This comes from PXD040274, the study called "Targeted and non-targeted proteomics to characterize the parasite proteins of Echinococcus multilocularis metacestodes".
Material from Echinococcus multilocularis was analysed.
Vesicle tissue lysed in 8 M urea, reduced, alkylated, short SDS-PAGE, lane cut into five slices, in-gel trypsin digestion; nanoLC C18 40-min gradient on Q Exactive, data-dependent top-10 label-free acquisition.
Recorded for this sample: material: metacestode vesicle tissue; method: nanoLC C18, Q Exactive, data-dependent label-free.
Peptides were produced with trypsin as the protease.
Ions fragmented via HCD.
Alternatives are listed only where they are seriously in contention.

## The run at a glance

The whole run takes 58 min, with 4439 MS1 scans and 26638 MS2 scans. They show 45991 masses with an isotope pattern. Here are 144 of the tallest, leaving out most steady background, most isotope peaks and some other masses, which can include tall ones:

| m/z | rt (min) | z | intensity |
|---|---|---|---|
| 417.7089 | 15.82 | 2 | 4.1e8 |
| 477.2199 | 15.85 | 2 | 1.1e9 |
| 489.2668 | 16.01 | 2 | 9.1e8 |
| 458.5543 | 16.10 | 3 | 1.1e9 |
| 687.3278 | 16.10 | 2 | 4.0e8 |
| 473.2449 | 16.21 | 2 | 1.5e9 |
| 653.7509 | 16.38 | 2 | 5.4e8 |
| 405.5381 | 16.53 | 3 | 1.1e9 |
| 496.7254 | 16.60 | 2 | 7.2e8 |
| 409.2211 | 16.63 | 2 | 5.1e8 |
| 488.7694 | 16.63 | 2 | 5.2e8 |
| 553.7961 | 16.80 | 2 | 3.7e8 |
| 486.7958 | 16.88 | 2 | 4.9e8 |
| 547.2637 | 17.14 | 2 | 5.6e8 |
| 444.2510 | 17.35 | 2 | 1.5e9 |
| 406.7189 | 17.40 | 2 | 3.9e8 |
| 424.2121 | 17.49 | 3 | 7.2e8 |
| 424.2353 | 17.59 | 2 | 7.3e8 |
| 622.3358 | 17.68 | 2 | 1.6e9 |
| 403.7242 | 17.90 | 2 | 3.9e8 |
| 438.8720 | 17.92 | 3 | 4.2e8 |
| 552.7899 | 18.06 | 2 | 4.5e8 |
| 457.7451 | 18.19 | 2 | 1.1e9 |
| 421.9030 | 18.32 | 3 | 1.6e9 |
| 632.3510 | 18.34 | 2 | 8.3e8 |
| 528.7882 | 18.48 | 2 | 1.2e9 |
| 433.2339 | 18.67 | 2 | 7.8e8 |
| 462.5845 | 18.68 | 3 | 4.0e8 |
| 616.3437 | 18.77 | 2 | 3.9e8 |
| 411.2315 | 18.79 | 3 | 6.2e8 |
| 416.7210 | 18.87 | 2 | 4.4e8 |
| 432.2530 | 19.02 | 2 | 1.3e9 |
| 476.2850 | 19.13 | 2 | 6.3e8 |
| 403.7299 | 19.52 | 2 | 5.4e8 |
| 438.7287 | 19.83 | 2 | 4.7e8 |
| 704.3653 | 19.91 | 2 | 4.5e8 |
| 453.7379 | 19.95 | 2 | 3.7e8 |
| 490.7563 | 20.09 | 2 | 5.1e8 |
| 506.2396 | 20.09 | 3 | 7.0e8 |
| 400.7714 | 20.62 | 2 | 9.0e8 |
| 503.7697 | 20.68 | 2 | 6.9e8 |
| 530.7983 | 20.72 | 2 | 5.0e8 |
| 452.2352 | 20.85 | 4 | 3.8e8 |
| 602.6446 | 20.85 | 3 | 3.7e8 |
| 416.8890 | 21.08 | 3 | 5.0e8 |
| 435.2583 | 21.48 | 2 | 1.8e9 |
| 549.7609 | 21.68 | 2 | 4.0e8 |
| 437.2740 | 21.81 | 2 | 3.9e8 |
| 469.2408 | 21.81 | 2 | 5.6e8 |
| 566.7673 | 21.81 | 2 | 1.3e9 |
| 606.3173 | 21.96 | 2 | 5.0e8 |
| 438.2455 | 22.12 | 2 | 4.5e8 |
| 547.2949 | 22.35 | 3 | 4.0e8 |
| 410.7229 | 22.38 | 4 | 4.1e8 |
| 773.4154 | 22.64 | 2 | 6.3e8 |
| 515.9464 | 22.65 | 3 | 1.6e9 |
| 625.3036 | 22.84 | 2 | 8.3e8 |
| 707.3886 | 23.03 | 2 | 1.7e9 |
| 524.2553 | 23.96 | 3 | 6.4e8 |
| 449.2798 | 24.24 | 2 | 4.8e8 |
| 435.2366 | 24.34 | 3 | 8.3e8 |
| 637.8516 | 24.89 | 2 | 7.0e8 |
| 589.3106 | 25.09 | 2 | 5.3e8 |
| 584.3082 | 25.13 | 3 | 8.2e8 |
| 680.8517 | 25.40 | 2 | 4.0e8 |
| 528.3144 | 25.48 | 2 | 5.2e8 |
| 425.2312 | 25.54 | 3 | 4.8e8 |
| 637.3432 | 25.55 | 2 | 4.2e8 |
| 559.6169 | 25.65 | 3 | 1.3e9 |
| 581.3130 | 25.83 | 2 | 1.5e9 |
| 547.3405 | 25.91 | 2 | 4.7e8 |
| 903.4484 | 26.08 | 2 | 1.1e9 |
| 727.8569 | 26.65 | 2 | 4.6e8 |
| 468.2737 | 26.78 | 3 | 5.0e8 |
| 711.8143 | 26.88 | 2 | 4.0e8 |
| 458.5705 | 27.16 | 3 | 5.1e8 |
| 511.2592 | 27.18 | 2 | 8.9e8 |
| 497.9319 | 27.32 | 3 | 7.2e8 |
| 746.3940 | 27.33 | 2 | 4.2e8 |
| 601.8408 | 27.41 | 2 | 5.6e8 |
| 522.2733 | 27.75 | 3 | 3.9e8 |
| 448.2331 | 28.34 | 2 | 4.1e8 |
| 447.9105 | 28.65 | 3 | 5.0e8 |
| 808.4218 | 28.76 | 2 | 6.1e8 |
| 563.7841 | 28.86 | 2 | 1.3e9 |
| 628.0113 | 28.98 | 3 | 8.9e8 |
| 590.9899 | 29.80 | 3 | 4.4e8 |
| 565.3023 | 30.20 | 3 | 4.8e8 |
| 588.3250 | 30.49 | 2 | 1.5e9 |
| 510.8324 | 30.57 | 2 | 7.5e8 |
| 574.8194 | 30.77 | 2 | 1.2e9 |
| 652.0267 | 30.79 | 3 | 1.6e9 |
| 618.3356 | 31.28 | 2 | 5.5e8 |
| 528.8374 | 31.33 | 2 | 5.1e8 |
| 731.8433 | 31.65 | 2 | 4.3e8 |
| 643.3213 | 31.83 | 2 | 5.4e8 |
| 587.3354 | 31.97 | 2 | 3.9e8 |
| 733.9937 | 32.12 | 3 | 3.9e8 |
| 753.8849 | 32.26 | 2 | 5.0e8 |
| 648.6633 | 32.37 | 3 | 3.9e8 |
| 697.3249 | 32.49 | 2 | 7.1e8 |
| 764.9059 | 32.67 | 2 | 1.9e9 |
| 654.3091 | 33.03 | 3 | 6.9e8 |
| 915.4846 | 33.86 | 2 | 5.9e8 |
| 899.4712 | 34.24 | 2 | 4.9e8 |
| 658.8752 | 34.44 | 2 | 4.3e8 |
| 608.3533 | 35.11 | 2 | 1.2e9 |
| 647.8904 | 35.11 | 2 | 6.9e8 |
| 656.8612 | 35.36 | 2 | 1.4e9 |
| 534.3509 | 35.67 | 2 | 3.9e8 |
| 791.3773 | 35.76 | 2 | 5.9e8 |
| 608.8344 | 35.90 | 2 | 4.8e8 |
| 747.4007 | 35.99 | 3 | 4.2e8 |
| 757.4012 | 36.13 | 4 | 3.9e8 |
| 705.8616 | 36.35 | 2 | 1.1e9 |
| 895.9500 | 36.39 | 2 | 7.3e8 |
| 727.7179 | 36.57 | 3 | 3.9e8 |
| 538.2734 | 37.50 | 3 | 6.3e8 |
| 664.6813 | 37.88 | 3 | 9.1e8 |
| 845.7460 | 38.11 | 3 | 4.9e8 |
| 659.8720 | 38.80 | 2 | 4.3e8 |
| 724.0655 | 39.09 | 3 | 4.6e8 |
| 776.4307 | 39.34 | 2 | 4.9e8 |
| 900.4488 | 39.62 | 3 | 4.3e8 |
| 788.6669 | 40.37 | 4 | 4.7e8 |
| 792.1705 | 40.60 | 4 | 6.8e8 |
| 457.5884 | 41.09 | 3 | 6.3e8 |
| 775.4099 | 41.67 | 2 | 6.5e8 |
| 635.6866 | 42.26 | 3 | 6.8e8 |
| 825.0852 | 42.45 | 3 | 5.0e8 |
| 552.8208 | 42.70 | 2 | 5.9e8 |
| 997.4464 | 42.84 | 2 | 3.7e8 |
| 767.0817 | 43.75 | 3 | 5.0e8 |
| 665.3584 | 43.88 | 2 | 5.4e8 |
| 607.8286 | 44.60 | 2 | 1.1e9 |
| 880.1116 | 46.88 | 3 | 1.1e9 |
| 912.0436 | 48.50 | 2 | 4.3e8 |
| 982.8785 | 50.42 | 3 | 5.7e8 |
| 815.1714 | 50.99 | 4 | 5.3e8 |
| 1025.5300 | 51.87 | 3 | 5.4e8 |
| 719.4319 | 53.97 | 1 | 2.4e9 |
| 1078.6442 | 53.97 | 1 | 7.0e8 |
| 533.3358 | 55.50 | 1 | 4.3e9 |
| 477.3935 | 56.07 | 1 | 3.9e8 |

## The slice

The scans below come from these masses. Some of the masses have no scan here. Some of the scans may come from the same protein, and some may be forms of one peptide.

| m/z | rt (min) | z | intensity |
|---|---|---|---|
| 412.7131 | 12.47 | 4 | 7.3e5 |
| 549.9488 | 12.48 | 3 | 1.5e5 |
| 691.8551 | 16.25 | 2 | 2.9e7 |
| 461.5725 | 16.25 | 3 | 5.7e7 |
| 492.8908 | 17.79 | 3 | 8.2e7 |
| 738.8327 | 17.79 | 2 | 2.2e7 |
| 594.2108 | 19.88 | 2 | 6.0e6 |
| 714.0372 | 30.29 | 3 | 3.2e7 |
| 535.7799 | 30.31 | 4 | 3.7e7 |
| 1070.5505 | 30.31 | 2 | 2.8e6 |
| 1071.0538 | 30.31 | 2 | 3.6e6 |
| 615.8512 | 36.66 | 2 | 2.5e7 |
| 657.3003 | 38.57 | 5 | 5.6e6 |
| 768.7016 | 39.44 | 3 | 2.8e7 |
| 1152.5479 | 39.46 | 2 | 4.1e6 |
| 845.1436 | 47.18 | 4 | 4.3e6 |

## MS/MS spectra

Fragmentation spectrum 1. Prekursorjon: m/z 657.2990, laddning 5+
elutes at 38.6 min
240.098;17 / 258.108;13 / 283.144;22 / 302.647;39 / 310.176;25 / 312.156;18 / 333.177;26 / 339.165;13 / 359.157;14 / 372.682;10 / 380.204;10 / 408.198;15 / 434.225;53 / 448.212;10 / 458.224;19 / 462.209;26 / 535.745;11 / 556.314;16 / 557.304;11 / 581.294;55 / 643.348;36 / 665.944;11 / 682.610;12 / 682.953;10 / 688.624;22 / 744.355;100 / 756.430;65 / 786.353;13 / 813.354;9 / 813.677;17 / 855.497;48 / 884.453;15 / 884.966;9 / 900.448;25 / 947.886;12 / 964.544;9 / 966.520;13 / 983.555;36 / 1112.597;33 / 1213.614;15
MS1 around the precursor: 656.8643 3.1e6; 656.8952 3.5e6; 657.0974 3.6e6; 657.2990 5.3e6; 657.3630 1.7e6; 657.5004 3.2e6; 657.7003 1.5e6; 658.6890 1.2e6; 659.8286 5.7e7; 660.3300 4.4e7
Interpretation: GNVHSYQHFFTC[Carbamidomethyl]YHDTSLWGVYFTGEK at M+2
ID confidence: high
Source protein: Mitochondrial-processing peptidase subunit beta (EmuJ_000113700, A0A087VZ00)
Assignments: 333.177: y3, 434.225: y4, 581.294: y5, 744.355: y6, 372.682: y6²⁺, 900.448: y8, 408.198: b4, 786.353: b7, 462.209: b8²⁺, 535.745: b9²⁺, 813.354: b20³⁺, 380.204: a4

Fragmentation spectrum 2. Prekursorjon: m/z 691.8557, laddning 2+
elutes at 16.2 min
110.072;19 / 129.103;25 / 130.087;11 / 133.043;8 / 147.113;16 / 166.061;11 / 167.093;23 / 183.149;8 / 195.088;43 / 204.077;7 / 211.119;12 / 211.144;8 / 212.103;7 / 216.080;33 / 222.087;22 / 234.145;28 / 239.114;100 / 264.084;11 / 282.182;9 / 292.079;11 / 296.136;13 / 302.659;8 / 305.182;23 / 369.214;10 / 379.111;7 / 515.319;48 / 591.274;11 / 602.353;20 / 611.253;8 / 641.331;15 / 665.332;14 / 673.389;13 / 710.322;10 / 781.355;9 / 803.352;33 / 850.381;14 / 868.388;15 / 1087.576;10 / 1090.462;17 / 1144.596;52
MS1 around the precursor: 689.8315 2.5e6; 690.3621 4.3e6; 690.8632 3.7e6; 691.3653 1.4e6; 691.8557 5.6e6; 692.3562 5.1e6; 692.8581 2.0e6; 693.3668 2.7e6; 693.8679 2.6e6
Interpretation: THGGGSNVASPLASK
ID confidence: very high
Source protein: Mitochondrial-processing peptidase subunit beta (EmuJ_000113700, A0A087VZ00)
Assignments: 147.113: y1, 234.145: y2, 305.182: y3, 515.319: y5, 602.353: y6, 673.389: y7, 1087.576: y12, 1144.596: y13, 641.331: y14²⁺, 239.114: b2, 296.136: b3, 611.253: b7, 710.322: b8, 781.355: b9, 868.388: b10, 129.103: y1-H2O, 130.087: y1-NH3, 850.381: b10-H2O, 211.119: a2, 167.093: internal-HG-CO, 183.149: internal-PL-CO, 195.088: internal-HG, 211.144: internal-PL, 282.182: internal-PLA, 369.214: internal-ASPL, 110.072: Imm-H

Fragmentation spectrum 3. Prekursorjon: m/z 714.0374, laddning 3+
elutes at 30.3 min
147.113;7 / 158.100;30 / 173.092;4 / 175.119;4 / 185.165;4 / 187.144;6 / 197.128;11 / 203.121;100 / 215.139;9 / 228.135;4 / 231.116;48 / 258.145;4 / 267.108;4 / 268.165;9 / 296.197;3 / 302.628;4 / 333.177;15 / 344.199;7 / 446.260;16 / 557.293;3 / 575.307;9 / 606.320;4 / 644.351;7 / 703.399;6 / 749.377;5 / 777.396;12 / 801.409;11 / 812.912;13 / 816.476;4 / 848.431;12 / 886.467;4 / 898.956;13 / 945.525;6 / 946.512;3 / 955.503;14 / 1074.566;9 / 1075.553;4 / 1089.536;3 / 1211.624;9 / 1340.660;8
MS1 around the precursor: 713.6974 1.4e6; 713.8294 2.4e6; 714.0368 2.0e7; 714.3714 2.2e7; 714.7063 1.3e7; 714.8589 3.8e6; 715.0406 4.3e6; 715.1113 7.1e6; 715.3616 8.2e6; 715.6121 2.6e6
Interpretation: MVLTAAGGVEHEELKELGEK
ID confidence: very high
Source protein: Mitochondrial-processing peptidase subunit beta (EmuJ_000113700, A0A087VZ00)
Assignments: 147.113: y1, 333.177: y3, 446.260: y4, 575.307: y5, 703.399: y6, 816.476: y7, 945.525: y8, 1074.566: y9, 1211.624: y10, 606.320: y10²⁺, 1340.660: y11, 777.396: y14²⁺, 812.912: y15²⁺, 848.431: y16²⁺, 898.956: y17²⁺, 955.503: y18²⁺, 231.116: b2, 344.199: b3, 644.351: b7, 258.145: y2-H2O, 557.293: y5-H2O, 203.121: a2, 173.092: internal-TA, 187.144: internal-LT-CO, 197.128: internal-LT-H2O, 215.139: internal-LT, 267.108: internal-EH

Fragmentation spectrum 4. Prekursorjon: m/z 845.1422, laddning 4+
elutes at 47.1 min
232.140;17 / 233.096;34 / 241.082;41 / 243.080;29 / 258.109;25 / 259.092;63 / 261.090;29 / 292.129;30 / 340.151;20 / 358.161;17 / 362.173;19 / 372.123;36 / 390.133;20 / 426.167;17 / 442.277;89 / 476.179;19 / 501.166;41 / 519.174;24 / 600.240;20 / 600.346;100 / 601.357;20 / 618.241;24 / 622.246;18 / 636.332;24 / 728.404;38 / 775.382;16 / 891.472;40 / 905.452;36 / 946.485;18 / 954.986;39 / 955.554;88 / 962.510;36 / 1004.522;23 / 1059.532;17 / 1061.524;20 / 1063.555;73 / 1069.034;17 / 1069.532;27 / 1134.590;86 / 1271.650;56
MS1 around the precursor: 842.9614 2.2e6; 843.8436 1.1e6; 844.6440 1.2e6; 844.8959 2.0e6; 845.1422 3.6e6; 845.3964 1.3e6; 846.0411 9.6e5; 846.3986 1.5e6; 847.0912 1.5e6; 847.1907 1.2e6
Interpretation: EMEEVESNYQEVVFDYLHATAYQGTPLGR at M+2
ID confidence: moderate
Next best: EMEEVESN[Deamidated]YQEVVFDYLHATAYQGTPLGR at M+1 - very low
Source protein: Mitochondrial-processing peptidase subunit beta (EmuJ_000113700, A0A087VZ00)
Assignments (top candidate): 232.140: y2, 442.277: y4, 600.346: y6, 728.404: y7, 891.472: y8, 962.510: y9, 1063.555: y10, 1134.590: y11, 1271.650: y12, 636.332: y12²⁺, 905.452: y16²⁺, 954.986: y17²⁺, 1004.522: y18²⁺, 1069.034: y19²⁺, 261.090: b2, 390.133: b3, 519.174: b4, 618.241: b5, 243.080: b2-H2O, 372.123: b3-H2O, 501.166: b4-H2O, 600.240: b5-H2O, 233.096: a2, 241.082: internal-EE-H2O, 258.109: internal-QE, 259.092: internal-EE, 292.129: internal-YQ, 340.151: internal-EEV-H2O, 358.161: internal-EEV, 362.173: internal-VFD, 426.167: internal-FDY, 1069.532: y19²⁺ iso1

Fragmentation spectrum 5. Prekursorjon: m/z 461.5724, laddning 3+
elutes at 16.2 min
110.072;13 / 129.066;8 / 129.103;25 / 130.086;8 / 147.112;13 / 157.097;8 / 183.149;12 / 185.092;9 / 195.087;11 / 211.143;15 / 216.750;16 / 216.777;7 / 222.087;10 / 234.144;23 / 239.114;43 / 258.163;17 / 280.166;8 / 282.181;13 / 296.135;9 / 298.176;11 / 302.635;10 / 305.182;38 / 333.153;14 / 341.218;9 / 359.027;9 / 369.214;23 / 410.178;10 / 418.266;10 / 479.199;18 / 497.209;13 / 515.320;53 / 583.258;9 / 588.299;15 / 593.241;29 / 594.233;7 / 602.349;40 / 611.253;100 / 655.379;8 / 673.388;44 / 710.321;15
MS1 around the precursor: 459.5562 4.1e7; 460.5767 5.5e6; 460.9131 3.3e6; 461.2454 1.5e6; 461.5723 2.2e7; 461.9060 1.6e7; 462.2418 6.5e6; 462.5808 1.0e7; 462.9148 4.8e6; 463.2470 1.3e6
Same neutral mass as scan 2, in a different charge state and at about the same time. Shared peaks include scan 2's b7, b8, y1, y2, y3, y5, y6 and y7.
Interpretation: THGGGSNVASPLASK
ID confidence: very high
Source protein: Mitochondrial-processing peptidase subunit beta (EmuJ_000113700, A0A087VZ00)
Assignments: 147.112: y1, 234.144: y2, 305.182: y3, 418.266: y4, 515.320: y5, 258.163: y5²⁺, 602.349: y6, 673.388: y7, 239.114: b2, 296.135: b3, 410.178: b5, 497.209: b6, 611.253: b7, 710.321: b8, 129.103: y1-H2O, 130.086: y1-NH3, 655.379: y7-H2O, 479.199: b6-H2O, 593.241: b7-H2O, 583.258: a7, 157.097: internal-SP-CO, 183.149: internal-PL-CO, 185.092: internal-SP, 195.087: internal-HG, 211.143: internal-PL, 280.166: internal-SPL-H2O, 282.181: internal-PLA, 298.176: internal-SPL, 369.214: internal-ASPL, 110.072: Imm-H

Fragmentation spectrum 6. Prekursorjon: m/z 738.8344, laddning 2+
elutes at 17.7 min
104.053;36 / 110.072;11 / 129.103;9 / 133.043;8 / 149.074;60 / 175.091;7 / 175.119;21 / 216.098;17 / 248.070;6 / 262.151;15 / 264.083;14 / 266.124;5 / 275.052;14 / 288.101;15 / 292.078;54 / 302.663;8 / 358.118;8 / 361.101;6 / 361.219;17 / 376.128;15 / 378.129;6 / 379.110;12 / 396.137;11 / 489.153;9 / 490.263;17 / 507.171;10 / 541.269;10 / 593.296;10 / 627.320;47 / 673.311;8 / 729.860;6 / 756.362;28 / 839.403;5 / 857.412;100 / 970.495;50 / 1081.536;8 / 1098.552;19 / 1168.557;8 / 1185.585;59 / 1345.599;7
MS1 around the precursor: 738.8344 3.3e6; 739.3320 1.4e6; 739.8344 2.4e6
Interpretation: MC[Carbamidomethyl]SQITEHEVSR
ID confidence: very high
Source protein: Mitochondrial-processing peptidase subunit beta (EmuJ_000113700, A0A087VZ00)
Assignments: 175.119: y1, 262.151: y2, 361.219: y3, 490.263: y4, 627.320: y5, 756.362: y6, 857.412: y7, 970.495: y8, 1098.552: y9, 1185.585: y10, 593.296: y10²⁺, 673.311: y11²⁺, 292.078: b2, 379.110: b3, 507.171: b4, 839.403: y7-H2O, 1081.536: y9-NH3, 541.269: y9-NH3²⁺, 1168.557: y10-NH3, 361.101: b3-H2O, 264.083: a2, 216.098: internal-SQ, 248.070: internal-C[Carbamidomethyl]S, 358.118: internal-C[Carbamidomethyl]SQ-H2O, 376.128: internal-C[Carbamidomethyl]SQ, 104.053: Imm-M, 110.072: Imm-H, 133.043: Imm-C(cam)

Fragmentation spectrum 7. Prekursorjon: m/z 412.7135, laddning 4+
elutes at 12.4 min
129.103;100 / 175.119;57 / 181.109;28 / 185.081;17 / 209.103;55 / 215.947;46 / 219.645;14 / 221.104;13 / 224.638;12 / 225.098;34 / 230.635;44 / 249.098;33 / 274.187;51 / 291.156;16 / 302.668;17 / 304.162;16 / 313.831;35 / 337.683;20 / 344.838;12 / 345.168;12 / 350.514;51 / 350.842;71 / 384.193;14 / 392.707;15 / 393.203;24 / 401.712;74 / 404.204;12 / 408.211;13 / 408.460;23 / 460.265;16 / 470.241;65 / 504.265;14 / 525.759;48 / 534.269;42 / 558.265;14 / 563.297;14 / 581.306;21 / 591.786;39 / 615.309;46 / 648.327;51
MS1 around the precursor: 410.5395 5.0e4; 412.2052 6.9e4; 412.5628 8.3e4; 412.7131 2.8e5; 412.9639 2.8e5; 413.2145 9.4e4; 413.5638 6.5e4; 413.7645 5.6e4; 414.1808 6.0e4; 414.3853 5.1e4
Interpretation: HSKLDQHQVDRER
ID confidence: very high
Source protein: Mitochondrial-processing peptidase subunit beta (EmuJ_000113700, A0A087VZ00)
Assignments: 175.119: y1, 304.162: y2, 460.265: y3, 230.635: y3²⁺, 337.683: y5²⁺, 401.712: y6²⁺, 470.241: y7²⁺, 313.831: y7³⁺, 534.269: y8²⁺, 591.786: y9²⁺, 648.327: y10²⁺, 504.265: y12³⁺, 225.098: b2, 581.306: b5, 291.156: b5²⁺, 558.265: y4-NH3, 392.707: y6-H2O²⁺, 393.203: y6-NH3²⁺, 525.759: y8-NH3²⁺, 224.638: b4-H2O²⁺, 563.297: b5-H2O, 408.211: prec-H2O⁴⁺, 408.460: prec-NH3⁴⁺

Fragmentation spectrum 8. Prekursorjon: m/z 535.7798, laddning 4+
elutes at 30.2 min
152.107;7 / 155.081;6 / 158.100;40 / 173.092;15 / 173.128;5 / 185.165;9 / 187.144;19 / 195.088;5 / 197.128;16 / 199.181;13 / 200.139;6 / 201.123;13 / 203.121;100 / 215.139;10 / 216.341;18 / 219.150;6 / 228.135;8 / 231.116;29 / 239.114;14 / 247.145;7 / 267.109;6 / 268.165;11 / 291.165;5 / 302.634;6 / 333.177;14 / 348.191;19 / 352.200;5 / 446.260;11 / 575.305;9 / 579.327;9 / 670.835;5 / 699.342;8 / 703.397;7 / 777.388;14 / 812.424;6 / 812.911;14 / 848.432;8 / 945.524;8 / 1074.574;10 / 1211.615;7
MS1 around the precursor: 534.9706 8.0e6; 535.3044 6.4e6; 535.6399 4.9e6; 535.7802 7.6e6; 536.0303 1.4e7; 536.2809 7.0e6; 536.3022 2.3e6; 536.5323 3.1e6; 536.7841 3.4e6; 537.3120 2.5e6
The same neutral mass as scan 3, at another charge and at about the same time. Recurring here: that scan's y5, y6, y8, y9, y10, y14²⁺, y15²⁺ and y16²⁺.
Interpretation: MVLTAAGGVEHEELKELGEK
ID confidence: very high
Source protein: Mitochondrial-processing peptidase subunit beta (EmuJ_000113700, A0A087VZ00)
Assignments: 333.177: y3, 446.260: y4, 575.305: y5, 703.397: y6, 352.200: y6²⁺, 945.524: y8, 1074.574: y9, 1211.615: y10, 670.835: y11²⁺, 777.388: y14²⁺, 812.911: y15²⁺, 848.432: y16²⁺, 231.116: b2, 203.121: a2, 155.081: internal-TA-H2O, 173.092: internal-TA, 187.144: internal-LT-CO, 197.128: internal-LT-H2O, 215.139: internal-LT, 267.109: internal-EH
Probably co-isolated: THINLIVIGHVDSGK/3 at m/z 534.97, with 239.114: b2, 291.165: y3, 579.327: b5, 699.342: y7, 812.424: y8

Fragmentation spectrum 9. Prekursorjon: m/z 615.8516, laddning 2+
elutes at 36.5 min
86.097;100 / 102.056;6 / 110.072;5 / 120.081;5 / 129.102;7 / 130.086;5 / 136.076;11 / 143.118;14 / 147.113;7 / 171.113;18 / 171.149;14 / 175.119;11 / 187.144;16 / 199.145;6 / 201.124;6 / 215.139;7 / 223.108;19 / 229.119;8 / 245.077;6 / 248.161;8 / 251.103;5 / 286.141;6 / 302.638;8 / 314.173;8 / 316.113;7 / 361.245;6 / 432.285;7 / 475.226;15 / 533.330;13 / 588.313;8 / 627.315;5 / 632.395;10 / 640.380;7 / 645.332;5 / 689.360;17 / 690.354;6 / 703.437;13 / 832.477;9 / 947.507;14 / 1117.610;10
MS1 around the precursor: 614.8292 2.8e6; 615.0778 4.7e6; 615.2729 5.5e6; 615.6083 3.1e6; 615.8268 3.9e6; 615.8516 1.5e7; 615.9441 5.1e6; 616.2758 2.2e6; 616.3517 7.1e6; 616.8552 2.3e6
Interpretation: IGLDEAVTALTK
ID confidence: very high
Source protein: Mitochondrial-processing peptidase subunit beta (EmuJ_000113700, A0A087VZ00)
Assignments: 147.113: y1, 248.161: y2, 361.245: y3, 432.285: y4, 533.330: y5, 632.395: y6, 703.437: y7, 832.477: y8, 947.507: y9, 1117.610: y11, 171.113: b2, 129.102: y1-H2O, 130.086: y1-NH3, 143.118: a2, 187.144: internal-LT-CO, 201.124: internal-VT, 215.139: internal-LT, 229.119: internal-LD, 245.077: internal-DE, 286.141: internal-GLD, 316.113: internal-DEA, 86.097: Imm-L/I, 102.056: Imm-E

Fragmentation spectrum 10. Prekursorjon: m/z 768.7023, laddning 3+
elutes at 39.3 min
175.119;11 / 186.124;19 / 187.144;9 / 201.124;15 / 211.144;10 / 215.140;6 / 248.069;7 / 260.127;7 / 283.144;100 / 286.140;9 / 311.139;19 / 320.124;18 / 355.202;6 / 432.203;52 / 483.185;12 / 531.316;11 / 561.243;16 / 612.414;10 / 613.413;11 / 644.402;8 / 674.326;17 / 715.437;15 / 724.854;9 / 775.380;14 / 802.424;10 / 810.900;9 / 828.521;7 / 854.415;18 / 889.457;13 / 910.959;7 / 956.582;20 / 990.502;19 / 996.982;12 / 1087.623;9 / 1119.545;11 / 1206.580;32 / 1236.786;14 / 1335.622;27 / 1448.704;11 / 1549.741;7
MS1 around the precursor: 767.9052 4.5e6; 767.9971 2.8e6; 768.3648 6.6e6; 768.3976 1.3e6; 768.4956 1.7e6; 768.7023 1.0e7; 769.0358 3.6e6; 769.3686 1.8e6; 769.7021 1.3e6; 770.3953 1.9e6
Interpretation: YFGDISATLESETSKLEPC[Carbamidomethyl]R at M+1
ID confidence: very high
Source protein: Mitochondrial-processing peptidase subunit beta (EmuJ_000113700, A0A087VZ00)
Assignments: 175.119: y1, 432.203: y3, 561.243: y4, 674.326: y5, 802.424: y6, 889.457: y7, 990.502: y8, 1119.545: y9, 1206.580: y10, 1335.622: y11, 1448.704: y12, 724.854: y12²⁺, 1549.741: y13, 775.380: y13²⁺, 810.900: y14²⁺, 854.415: y15²⁺, 910.959: y16²⁺, 996.982: y18²⁺, 311.139: b2, 483.185: b4, 283.144: a2, 187.144: internal-TL-CO, 201.124: internal-IS, 215.140: internal-TL, 286.140: internal-GDI, 320.124: internal-FGD

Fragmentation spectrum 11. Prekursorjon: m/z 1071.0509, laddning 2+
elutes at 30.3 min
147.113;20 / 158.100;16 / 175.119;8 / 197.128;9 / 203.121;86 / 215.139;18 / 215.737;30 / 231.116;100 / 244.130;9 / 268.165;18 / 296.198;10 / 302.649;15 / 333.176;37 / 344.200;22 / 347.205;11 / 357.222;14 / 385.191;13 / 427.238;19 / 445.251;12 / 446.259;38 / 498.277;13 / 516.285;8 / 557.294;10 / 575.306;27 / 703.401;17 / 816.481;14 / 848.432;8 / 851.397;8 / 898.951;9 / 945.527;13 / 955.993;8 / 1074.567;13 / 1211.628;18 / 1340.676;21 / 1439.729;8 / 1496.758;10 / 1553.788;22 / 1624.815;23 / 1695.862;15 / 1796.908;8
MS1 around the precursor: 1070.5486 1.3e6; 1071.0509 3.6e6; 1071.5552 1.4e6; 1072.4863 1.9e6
Interpretation: MVLTAAGGVEHEELKELGEK at M+1
ID confidence: very high
Source protein: Mitochondrial-processing peptidase subunit beta (EmuJ_000113700, A0A087VZ00)
Assignments: 147.113: y1, 333.176: y3, 446.259: y4, 575.306: y5, 703.401: y6, 816.481: y7, 945.527: y8, 1074.567: y9, 1211.628: y10, 1340.676: y11, 1439.729: y12, 1496.758: y13, 1553.788: y14, 1624.815: y15, 1695.862: y16, 848.432: y16²⁺, 1796.908: y17, 898.951: y17²⁺, 231.116: b2, 344.200: b3, 445.251: b4, 516.285: b5, 557.294: y5-H2O, 427.238: b4-H2O, 498.277: b5-H2O, 203.121: a2, 197.128: internal-LT-H2O, 215.139: internal-LT, 244.130: internal-TAA

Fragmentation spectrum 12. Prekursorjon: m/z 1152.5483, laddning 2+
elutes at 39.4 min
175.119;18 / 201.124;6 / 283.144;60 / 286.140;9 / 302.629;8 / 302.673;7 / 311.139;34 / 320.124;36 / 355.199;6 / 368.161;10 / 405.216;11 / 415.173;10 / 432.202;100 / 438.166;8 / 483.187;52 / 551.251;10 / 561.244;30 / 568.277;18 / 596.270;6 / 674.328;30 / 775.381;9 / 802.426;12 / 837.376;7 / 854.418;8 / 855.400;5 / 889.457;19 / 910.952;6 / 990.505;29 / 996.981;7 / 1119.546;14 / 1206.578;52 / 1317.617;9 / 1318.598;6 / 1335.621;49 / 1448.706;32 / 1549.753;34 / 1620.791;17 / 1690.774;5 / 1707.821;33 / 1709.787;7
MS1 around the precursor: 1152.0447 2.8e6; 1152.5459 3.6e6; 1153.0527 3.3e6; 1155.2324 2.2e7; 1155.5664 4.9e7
Interpretation: YFGDISATLESETSKLEPC[Carbamidomethyl]R at M+1
ID confidence: very high
Source protein: Mitochondrial-processing peptidase subunit beta (EmuJ_000113700, A0A087VZ00)
Assignments: 175.119: y1, 432.202: y3, 561.244: y4, 674.328: y5, 802.426: y6, 889.457: y7, 990.505: y8, 1119.546: y9, 1206.578: y10, 1335.621: y11, 1448.706: y12, 1549.753: y13, 775.381: y13²⁺, 1620.791: y14, 1707.821: y15, 854.418: y15²⁺, 910.952: y16²⁺, 996.981: y18²⁺, 311.139: b2, 368.161: b3, 483.187: b4, 596.270: b5, 415.173: y3-NH3, 1317.617: y11-H2O, 1318.598: y11-NH3, 837.376: b8-H2O, 283.144: a2, 568.277: a5, 201.124: internal-IS, 286.140: internal-GDI, 320.124: internal-FGD

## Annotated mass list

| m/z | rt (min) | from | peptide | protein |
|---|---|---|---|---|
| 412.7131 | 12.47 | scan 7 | HSKLDQHQVDRER | Mitochondrial-processing peptidase subunit beta (A0A087VZ00) |
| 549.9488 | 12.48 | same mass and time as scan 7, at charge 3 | HSKLDQHQVDRER | Mitochondrial-processing peptidase subunit beta (A0A087VZ00) |
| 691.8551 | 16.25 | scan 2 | THGGGSNVASPLASK | Mitochondrial-processing peptidase subunit beta (A0A087VZ00) |
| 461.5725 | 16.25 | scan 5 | THGGGSNVASPLASK | Mitochondrial-processing peptidase subunit beta (A0A087VZ00) |
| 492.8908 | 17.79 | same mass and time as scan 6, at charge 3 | MC[Carbamidomethyl]SQITEHEVSR | Mitochondrial-processing peptidase subunit beta (A0A087VZ00) |
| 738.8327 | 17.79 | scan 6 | MC[Carbamidomethyl]SQITEHEVSR | Mitochondrial-processing peptidase subunit beta (A0A087VZ00) |
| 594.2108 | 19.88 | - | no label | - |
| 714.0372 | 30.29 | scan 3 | MVLTAAGGVEHEELKELGEK | Mitochondrial-processing peptidase subunit beta (A0A087VZ00) |
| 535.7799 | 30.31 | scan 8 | MVLTAAGGVEHEELKELGEK | Mitochondrial-processing peptidase subunit beta (A0A087VZ00) |
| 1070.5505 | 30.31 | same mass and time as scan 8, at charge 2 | MVLTAAGGVEHEELKELGEK | Mitochondrial-processing peptidase subunit beta (A0A087VZ00) |
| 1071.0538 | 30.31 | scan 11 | MVLTAAGGVEHEELKELGEK at M+1 | Mitochondrial-processing peptidase subunit beta (A0A087VZ00) |
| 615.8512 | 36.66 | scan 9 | IGLDEAVTALTK | Mitochondrial-processing peptidase subunit beta (A0A087VZ00) |
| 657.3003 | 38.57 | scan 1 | GNVHSYQHFFTC[Carbamidomethyl]YHDTSLWGVYFTGEK at M+2 | Mitochondrial-processing peptidase subunit beta (A0A087VZ00) |
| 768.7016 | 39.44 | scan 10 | YFGDISATLESETSKLEPC[Carbamidomethyl]R at M+1 | Mitochondrial-processing peptidase subunit beta (A0A087VZ00) |
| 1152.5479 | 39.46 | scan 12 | YFGDISATLESETSKLEPC[Carbamidomethyl]R at M+1 | Mitochondrial-processing peptidase subunit beta (A0A087VZ00) |
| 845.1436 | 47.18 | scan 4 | EMEEVESNYQEVVFDYLHATAYQGTPLGR at M+2 (uncertain) | Mitochondrial-processing peptidase subunit beta (A0A087VZ00) |

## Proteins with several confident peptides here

- Scans 1, 2, 3, 4, 5, 6, 7, 8, 9, 10, 11 and 12: 8 peptides of Mitochondrial-processing peptidase subunit beta (EmuJ_000113700, A0A087VZ00). These scans cover residues 145-157, 163-191, 221-260, 308-322, 327-365 and 370-381 of its 471 residues.